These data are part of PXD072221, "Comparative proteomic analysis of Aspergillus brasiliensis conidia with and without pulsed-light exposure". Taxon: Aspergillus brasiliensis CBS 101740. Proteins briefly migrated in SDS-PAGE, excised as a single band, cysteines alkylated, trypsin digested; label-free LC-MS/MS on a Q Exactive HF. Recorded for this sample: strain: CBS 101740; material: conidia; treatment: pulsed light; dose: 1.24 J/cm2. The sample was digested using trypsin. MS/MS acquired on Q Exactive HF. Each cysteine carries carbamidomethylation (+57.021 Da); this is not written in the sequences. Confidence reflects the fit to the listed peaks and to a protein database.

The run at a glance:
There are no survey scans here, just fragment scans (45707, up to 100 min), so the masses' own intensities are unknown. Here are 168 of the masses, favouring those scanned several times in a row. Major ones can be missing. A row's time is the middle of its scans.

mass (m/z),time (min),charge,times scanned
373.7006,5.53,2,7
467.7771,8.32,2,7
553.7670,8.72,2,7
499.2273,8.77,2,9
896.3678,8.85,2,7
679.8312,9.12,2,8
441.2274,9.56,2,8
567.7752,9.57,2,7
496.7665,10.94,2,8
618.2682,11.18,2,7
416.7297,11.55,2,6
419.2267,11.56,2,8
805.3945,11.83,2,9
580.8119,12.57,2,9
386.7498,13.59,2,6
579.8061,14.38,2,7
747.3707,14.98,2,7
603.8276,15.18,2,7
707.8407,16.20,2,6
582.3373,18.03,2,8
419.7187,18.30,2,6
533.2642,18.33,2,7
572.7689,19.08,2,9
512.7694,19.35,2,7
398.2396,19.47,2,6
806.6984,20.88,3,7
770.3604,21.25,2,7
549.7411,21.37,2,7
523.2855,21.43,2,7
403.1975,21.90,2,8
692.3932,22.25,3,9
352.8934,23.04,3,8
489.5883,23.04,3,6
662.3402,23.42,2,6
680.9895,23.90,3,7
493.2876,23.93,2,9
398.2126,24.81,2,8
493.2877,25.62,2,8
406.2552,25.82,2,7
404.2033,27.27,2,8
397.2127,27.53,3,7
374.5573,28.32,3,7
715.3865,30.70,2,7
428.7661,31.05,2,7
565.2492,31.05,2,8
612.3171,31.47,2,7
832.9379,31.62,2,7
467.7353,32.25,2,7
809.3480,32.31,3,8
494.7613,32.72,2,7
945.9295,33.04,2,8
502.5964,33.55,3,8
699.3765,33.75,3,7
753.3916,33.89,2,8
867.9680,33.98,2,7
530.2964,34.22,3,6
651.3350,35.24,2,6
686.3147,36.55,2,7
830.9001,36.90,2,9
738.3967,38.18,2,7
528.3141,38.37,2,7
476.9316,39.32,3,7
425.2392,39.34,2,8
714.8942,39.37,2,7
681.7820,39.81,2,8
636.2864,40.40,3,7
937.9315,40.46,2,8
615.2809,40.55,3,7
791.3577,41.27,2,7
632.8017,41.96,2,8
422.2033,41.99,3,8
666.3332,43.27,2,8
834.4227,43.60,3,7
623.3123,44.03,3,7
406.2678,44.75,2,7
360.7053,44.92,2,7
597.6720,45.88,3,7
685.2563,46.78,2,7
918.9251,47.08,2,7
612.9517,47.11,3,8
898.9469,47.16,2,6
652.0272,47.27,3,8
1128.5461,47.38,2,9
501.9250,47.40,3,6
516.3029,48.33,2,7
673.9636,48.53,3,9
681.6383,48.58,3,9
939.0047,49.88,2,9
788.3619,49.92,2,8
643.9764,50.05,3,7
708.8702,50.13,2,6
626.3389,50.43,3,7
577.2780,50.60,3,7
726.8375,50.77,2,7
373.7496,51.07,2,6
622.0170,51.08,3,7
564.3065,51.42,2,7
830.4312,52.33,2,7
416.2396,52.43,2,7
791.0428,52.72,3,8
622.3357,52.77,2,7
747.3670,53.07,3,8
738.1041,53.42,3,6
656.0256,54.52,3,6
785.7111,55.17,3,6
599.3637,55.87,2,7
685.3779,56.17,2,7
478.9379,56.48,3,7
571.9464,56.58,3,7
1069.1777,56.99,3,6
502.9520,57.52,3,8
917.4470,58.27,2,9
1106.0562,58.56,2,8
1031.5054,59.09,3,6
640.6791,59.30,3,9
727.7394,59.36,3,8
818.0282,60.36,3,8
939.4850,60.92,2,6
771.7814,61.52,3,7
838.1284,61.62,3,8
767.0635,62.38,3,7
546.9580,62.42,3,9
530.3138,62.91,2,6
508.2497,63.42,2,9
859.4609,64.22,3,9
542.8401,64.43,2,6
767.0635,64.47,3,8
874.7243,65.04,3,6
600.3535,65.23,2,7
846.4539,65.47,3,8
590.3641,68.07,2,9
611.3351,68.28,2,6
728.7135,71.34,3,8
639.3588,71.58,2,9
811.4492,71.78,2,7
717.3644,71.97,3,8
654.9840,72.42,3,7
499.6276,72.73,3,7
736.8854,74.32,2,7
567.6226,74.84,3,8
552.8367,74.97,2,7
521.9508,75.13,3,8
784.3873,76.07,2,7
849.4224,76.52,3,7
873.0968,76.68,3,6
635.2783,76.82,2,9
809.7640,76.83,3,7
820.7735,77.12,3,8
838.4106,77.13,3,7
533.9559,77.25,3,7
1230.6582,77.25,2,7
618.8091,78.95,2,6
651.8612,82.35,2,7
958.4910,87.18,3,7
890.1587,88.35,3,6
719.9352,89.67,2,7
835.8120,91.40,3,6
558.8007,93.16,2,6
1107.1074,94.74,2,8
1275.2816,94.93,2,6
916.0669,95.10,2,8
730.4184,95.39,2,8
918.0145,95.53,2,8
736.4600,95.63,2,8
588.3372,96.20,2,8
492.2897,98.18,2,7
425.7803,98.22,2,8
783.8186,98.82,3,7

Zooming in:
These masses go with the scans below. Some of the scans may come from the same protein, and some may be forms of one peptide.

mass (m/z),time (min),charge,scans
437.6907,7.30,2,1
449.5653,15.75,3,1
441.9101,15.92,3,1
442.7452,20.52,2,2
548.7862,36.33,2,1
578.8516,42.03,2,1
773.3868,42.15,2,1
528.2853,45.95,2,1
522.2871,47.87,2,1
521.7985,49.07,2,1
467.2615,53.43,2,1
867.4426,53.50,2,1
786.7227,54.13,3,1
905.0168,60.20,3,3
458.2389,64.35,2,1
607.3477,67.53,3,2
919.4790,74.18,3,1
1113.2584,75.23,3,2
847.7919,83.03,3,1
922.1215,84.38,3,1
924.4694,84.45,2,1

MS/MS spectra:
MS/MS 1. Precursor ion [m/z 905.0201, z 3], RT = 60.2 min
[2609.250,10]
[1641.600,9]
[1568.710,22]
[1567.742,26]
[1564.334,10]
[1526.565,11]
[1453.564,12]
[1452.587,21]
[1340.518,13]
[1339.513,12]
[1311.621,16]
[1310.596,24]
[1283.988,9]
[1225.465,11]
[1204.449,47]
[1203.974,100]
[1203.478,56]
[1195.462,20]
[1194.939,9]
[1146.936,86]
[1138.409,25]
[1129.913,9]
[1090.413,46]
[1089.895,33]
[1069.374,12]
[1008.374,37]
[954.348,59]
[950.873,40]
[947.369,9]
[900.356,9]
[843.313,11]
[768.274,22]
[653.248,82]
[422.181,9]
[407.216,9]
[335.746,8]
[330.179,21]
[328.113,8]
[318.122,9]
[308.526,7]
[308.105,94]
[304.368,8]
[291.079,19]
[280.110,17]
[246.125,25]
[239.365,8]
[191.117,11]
Fragment matches: {"422.181": "y(3)", "653.248": "y(5)", "768.274": "y(6)", "954.348": "y(7)", "1069.374": "y(8)", "843.313": "y(12)++", "900.356": "y(13)++", "950.873": "y(14)++", "1008.374": "y(15)++", "1089.895": "y(16)++", "1146.936": "y(17)++", "1203.478": "y(18)++", "308.105": "b(2)", "318.122": "y(2)-NH3", "1138.409": "y(17)-NH3++", "1194.939": "y(18)-NH3++", "280.110": "a(2)", "1203.974": "y(18)++ isotope"}
Top hit: FCINYDTNCRNWDWDACSCR
ID confidence: 99%

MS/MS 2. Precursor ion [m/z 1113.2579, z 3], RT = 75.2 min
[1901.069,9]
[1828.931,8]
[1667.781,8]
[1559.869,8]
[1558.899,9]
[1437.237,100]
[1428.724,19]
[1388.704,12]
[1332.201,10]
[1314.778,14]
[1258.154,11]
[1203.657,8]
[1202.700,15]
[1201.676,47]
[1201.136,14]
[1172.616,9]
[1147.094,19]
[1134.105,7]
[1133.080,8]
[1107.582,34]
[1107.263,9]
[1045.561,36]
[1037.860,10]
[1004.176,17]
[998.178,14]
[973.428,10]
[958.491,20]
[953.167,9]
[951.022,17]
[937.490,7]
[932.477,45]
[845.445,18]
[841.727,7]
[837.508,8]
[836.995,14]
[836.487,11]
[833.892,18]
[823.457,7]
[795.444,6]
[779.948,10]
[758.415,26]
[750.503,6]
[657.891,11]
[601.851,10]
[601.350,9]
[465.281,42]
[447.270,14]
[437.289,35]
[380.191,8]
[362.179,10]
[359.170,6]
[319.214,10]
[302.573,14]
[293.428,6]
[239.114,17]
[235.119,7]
Fragment matches: nothing assigned
Top hit: unidentified

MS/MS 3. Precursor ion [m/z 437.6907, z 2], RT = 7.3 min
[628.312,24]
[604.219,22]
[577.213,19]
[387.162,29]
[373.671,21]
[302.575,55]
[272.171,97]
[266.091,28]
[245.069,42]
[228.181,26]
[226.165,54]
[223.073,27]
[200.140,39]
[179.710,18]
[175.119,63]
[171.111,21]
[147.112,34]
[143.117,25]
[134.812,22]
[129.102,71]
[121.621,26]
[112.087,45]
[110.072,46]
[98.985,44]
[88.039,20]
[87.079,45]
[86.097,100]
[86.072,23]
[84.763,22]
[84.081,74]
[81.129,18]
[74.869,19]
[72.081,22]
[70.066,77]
Fragment matches: nothing assigned
Top hit: no peptide assigned

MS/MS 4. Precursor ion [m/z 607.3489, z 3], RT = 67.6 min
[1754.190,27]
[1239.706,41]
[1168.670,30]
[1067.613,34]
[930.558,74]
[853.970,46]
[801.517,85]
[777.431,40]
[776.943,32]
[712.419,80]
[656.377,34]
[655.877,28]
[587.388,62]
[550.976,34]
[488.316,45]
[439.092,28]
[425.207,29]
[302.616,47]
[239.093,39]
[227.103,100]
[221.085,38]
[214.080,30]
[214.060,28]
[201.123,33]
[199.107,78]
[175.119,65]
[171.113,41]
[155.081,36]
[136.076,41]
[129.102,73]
Fragment matches: {"175.119": "y(1)", "488.316": "y(4)", "587.388": "y(5)", "801.517": "y(7)", "930.558": "y(8)", "1067.613": "y(9)", "1168.670": "y(10)", "1239.706": "y(11)", "655.877": "y(12)++", "712.419": "y(13)++", "776.943": "y(14)++", "853.970": "y(16)++", "171.113": "b(2)", "155.081": "internal GP", "199.107": "internal PE-CO", "201.123": "internal SI", "227.103": "internal PE", "656.377": "y(12)++ isotope"}
Top hit: LGPELAATHETLVSILR
ID confidence: 99%

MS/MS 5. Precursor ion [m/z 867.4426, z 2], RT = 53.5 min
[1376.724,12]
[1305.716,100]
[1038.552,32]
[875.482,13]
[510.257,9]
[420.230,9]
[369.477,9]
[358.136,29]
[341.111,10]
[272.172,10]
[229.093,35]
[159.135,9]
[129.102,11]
Fragment matches: {"1038.552": "y(9)", "1305.716": "y(12)", "229.093": "b(2)", "358.136": "b(3)", "341.111": "b(3)-NH3"}
Top hit: NNEAPAVYSLATTVQR
ID confidence: 90%

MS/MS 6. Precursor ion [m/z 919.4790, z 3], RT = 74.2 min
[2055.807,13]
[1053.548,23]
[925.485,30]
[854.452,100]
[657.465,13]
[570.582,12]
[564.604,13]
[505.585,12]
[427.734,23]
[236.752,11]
Fragment matches: nothing assigned
Top hit: unknown

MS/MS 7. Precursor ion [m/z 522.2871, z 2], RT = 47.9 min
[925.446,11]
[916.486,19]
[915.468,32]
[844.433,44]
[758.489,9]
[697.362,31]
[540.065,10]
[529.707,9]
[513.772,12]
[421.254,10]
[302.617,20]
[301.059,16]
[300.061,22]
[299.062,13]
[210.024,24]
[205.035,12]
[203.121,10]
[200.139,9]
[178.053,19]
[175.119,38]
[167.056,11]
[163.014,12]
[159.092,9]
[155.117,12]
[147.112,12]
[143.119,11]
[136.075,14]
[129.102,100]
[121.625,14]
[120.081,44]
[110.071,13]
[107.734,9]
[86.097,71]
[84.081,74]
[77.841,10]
Fragment matches: {"175.119": "y(1)", "421.254": "y(3)", "697.362": "y(5)", "844.433": "y(6)", "915.468": "y(7)", "200.139": "b(2)", "513.772": "parent-NH3++", "84.081": "imm(K-NH3)", "120.081": "imm(F)"}
Top hit: KAFFEVFR
ID confidence: 99%

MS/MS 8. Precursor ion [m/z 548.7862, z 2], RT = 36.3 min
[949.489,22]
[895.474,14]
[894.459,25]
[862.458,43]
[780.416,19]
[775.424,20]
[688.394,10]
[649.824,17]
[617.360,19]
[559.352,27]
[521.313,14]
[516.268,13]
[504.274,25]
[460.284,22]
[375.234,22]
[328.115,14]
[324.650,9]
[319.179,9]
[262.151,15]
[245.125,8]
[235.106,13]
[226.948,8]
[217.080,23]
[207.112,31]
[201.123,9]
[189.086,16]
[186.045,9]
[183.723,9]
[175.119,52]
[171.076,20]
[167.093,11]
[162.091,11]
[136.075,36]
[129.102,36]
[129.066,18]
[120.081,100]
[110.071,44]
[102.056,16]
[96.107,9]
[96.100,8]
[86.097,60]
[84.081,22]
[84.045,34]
Fragment matches: {"175.119": "y(1)", "460.284": "y(4)", "559.352": "y(5)", "688.394": "y(6)", "775.424": "y(7)", "862.458": "y(8)", "949.489": "y(9)", "235.106": "b(2)", "207.112": "a(2)", "189.086": "internal SE-CO", "201.123": "internal VT", "217.080": "internal SE", "84.045": "imm(E-H2O)", "86.097": "imm(L/I)", "102.056": "imm(E)", "120.081": "imm(F)"}
Top hit: FSSSEVTALR
ID confidence: 99%

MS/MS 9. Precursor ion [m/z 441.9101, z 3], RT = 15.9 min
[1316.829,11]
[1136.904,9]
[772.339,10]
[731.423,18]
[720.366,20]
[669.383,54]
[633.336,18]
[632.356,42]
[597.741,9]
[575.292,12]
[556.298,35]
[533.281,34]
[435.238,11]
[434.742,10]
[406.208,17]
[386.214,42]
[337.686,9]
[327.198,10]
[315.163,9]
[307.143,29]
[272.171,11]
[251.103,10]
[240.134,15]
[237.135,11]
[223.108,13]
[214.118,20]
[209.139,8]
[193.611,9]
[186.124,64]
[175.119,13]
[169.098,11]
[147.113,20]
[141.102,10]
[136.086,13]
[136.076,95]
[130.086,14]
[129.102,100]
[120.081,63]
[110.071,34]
Fragment matches: {"175.119": "y(1)", "386.214": "y(4)", "193.611": "y(4)++", "533.281": "y(5)", "632.356": "y(6)", "731.423": "y(7)", "434.742": "y(8)++", "240.134": "b(2)-H2O", "169.098": "b(3)-H2O++", "575.292": "b(5)-H2O", "337.686": "b(6)-H2O++", "327.198": "a(3)", "435.238": "internal PTHV", "110.071": "imm(H)", "120.081": "imm(F)"}
Top hit: EKPTHVVFPGGR
ID confidence: 99%

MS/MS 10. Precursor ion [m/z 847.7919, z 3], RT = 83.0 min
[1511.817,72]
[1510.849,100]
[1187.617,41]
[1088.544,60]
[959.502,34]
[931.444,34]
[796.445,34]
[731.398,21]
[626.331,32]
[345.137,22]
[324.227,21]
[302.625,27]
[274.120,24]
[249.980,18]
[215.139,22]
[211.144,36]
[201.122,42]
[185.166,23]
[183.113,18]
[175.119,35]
Fragment matches: {"175.119": "y(1)", "626.331": "y(6)", "796.445": "y(8)", "959.502": "y(9)", "1088.544": "y(10)", "1187.617": "y(11)", "1510.849": "y(14)", "201.122": "b(2)", "931.444": "b(8)", "183.113": "b(2)-H2O", "211.144": "internal PL", "215.139": "internal TL", "274.120": "internal LC", "324.227": "internal PLL", "345.137": "internal SQE"}
Top hit: VTLCLSQEVPLLVEYGLGSGHLR via the M+1 peak
ID confidence: 90%

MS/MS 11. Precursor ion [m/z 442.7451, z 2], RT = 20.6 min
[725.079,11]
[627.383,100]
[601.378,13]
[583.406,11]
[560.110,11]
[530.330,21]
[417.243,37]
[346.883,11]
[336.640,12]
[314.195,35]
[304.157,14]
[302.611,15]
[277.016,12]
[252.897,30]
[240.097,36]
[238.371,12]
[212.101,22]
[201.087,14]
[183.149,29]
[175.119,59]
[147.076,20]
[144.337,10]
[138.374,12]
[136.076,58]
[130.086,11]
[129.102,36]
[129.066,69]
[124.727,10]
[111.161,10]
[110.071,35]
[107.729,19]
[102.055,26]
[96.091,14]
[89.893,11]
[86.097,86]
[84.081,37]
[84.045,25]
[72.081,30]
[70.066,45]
Fragment matches: {"175.119": "y(1)", "417.243": "y(3)", "530.330": "y(4)", "627.383": "y(5)", "314.195": "y(5)++", "240.097": "b(2)-H2O", "102.055": "a(1)", "70.066": "imm(P)", "84.045": "imm(E-H2O)", "86.097": "imm(L/I)"}
Top hit: EQPILER
ID confidence: 98%

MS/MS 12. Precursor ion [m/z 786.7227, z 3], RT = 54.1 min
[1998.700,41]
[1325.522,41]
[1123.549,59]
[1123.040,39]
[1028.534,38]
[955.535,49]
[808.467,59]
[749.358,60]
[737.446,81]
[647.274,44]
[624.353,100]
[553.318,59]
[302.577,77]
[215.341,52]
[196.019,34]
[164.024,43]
Fragment matches: {"624.353": "y(5)", "737.446": "y(6)", "808.467": "y(7)", "955.535": "y(8)", "1123.040": "y(19)++", "553.318": "b(5)", "1123.549": "y(19)++ isotope"}
Top hit: LPADRDSEQFDEFALAHQLR
ID confidence: 90%

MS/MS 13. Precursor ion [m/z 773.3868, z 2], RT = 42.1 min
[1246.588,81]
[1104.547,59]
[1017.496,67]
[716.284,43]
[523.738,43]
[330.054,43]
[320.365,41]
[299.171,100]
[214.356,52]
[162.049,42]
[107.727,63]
Fragment matches: {"1017.496": "y(9)", "1104.547": "y(10)", "1246.588": "y(12)"}
Top hit: LWAASGQQALEESR
ID confidence: 60%
Could also be: something unlisted (40%)

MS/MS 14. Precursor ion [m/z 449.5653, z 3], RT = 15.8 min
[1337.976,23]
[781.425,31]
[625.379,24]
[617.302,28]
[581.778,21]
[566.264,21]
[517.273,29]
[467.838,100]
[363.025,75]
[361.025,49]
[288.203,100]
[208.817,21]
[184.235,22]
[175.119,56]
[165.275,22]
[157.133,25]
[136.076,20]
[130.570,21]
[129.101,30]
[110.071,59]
Fragment matches: {"175.119": "y(1)", "288.203": "y(2)", "781.425": "y(6)", "581.778": "y(9)++", "617.302": "y(10)++", "566.264": "b(5)", "157.133": "a(2)", "110.071": "imm(H)"}
Top hit: LADEHLQHDLR
ID confidence: 99%

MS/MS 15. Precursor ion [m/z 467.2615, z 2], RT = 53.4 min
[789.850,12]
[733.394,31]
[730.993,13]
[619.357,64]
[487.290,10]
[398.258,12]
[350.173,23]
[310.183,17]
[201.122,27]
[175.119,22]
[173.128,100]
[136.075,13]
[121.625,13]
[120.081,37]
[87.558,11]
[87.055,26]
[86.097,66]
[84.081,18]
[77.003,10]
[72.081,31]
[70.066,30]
Fragment matches: {"175.119": "y(1)", "619.357": "y(5)", "310.183": "y(5)++", "733.394": "y(6)", "201.122": "b(2)", "173.128": "a(2)", "70.066": "imm(P)", "86.097": "imm(L/I)", "87.055": "imm(N)", "120.081": "imm(F)"}
Top hit: SLNPFSLR
ID confidence: 90%

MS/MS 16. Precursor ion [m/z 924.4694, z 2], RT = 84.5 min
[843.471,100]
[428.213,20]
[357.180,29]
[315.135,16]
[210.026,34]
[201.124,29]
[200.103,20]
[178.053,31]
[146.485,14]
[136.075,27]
Fragment matches: {"843.471": "y(8)", "357.180": "b(3)", "428.213": "b(4)", "201.124": "a(2)", "200.103": "internal QA", "136.075": "imm(Y)"}
Top hit: DIQAWEYVPLGPFNAK
ID confidence: 60%
Could also be: something unlisted (40%)

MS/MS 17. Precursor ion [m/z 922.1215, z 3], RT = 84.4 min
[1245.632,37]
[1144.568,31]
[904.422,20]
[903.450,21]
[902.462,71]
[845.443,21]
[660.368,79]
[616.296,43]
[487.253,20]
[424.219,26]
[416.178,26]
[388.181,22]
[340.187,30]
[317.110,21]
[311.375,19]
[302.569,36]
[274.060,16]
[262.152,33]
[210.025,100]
Fragment matches: {"262.152": "y(2)", "660.368": "y(6)", "845.443": "y(8)", "902.462": "y(9)", "1144.568": "y(11)", "1245.632": "y(12)", "317.110": "b(3)", "416.178": "b(4)", "388.181": "a(4)", "340.187": "internal PLE", "487.253": "internal PLEF", "616.296": "internal PLEFE"}
Top hit: SDNVFDIPLEFEITNQGGQPTTVSR
ID confidence: 90%

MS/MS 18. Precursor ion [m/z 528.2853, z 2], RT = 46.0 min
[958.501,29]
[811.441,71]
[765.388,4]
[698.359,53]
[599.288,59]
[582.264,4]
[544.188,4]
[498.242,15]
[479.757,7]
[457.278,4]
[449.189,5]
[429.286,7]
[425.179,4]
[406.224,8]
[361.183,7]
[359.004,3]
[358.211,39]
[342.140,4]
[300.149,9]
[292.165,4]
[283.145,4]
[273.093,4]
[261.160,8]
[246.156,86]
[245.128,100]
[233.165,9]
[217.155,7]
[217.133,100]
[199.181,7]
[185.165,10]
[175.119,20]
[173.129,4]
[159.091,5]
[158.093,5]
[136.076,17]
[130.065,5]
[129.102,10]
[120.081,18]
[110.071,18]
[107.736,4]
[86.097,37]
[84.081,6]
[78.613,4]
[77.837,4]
Fragment matches: {"261.160": "y(2)", "358.211": "y(3)", "457.278": "y(4)", "599.288": "b(6)", "300.149": "b(6)++", "698.359": "b(7)", "129.102": "y(1)-H2O", "292.165": "y(6)-H2O++", "84.081": "imm(K-NH3)", "110.071": "imm(H)", "120.081": "imm(F)"}
Top hit: FAHVGSVPNK
ID confidence: 75%
Could also be: something unlisted (25%)

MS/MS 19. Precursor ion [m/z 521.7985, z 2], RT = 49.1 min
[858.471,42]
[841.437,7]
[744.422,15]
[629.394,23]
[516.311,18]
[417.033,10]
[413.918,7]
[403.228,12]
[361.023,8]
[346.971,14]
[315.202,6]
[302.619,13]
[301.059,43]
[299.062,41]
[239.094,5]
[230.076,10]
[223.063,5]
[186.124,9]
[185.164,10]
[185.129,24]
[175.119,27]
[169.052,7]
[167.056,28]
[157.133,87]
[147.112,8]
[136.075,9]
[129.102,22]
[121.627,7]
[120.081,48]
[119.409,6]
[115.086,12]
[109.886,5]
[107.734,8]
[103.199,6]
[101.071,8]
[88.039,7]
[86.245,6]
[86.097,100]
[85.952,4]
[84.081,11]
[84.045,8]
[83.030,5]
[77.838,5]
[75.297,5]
Fragment matches: {"175.119": "y(1)", "403.228": "y(3)", "516.311": "y(4)", "629.394": "y(5)", "315.202": "y(5)++", "744.422": "y(6)", "858.471": "y(7)", "185.129": "b(2)", "841.437": "y(7)-NH3", "157.133": "a(2)", "230.076": "internal ND", "84.045": "imm(E-H2O)", "86.097": "imm(L/I)", "88.039": "imm(D)"}
Top hit: AINDLLVER
ID confidence: 99%

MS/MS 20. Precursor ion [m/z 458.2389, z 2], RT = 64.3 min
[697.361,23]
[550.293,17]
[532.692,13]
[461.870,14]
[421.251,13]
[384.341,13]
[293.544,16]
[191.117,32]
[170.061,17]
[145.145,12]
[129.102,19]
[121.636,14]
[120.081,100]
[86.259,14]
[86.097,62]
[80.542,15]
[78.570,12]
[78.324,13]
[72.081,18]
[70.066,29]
Fragment matches: {"421.251": "y(3)", "550.293": "y(4)", "697.361": "y(5)", "191.117": "a(2)", "72.081": "imm(V)", "120.081": "imm(F)"}
Top hit: AFFEVFR
ID confidence: 95%

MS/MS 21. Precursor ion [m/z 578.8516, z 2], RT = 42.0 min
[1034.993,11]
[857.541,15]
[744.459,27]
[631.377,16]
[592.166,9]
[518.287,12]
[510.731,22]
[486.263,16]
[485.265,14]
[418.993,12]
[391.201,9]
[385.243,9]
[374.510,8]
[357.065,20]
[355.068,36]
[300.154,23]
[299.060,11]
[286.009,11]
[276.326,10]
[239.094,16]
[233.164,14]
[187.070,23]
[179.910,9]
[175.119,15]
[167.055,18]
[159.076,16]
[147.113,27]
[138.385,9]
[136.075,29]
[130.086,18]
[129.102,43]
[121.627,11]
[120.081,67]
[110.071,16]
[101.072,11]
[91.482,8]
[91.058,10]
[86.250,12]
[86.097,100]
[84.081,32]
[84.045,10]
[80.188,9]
Fragment matches: {"147.113": "y(1)", "518.287": "y(4)", "631.377": "y(5)", "744.459": "y(6)", "857.541": "y(7)", "187.070": "b(2)", "300.154": "b(3)", "129.102": "y(1)-H2O", "130.086": "y(1)-NH3", "159.076": "a(2)", "84.045": "imm(Q-NH3)", "84.081": "imm(K-NH3)", "86.097": "imm(L/I)", "101.072": "imm(Q)"}
Top hit: DALILLKQDK
ID confidence: 99%

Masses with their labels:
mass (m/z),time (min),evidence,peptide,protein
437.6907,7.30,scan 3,unknown,-
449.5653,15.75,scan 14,LADEHLQHDLR,Uncharacterized protein (A0A1L9V0E2)
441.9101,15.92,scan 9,EKPTHVVFPGGR,Uncharacterized protein (A0A1L9V0E2)
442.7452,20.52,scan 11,EQPILER,Uncharacterized protein (A0A1L9UGB3)
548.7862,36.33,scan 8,FSSSEVTALR,Uncharacterized protein (A0A1L9UGB3)
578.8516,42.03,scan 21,DALILLKQDK,Uncharacterized protein (A0A1L9UGB3)
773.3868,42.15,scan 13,LWAASGQQALEESR (uncertain),"NEDD8-activating enzyme E1 regulatory subunit (A0A1L9V0N6), if the peptide is right"
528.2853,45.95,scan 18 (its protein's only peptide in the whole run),FAHVGSVPNK (uncertain),"Amidohydrolase-related domain-containing protein (A0A1L9UDE8), if the peptide is right (rests on one peptide)"
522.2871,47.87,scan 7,KAFFEVFR,Uncharacterized protein (A0A1L9V0E2)
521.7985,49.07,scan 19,AINDLLVER,Glutamate decarboxylase (A0A1L9UNV4)
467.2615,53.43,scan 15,SLNPFSLR,NEDD8-activating enzyme E1 regulatory subunit (A0A1L9V0N6)
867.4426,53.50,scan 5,NNEAPAVYSLATTVQR,Uncharacterized protein (A0A1L9UGB3)
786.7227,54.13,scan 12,LPADRDSEQFDEFALAHQLR,Glutamate decarboxylase (A0A1L9UNV4)
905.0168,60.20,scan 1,FCINYDTNCRNWDWDACSCR,Uncharacterized protein (A0A1L9U876)
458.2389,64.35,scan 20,AFFEVFR,Uncharacterized protein (A0A1L9V0E2)
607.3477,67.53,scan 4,LGPELAATHETLVSILR,Uncharacterized protein (A0A1L9UGB3)
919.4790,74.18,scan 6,unknown,-
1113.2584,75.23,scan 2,unknown,-
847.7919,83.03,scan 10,VTLCLSQEVPLLVEYGLGSGHLR via the M+1 peak,DNA sliding clamp PCNA (A0A1L9UTZ1)
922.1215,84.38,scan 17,SDNVFDIPLEFEITNQGGQPTTVSR,Fumarylacetoacetase (A0A1L9V109)
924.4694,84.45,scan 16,DIQAWEYVPLGPFNAK (uncertain),"Fumarylacetoacetase (A0A1L9V109), if the peptide is right"

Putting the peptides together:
- Scans 4, 5, 8, 11 and 21: 5 peptides of Uncharacterized protein (ASPBRDRAFT_180929, A0A1L9UGB3). These scans cover residues 14-20, 26-35, 96-111, 177-193 and 204-213 of its 444 residues.
- Scans 7, 9, 14 and 20: 4 peptides of Uncharacterized protein (ASPBRDRAFT_25073, A0A1L9V0E2). These scans cover residues 19-29, 70-77 and 80-91 of its 182 residues.
- Scans 12 and 19: 2 peptides of Glutamate decarboxylase (ASPBRDRAFT_121266, A0A1L9UNV4). These scans cover residues 244-252 and 398-417 of its 515 residues.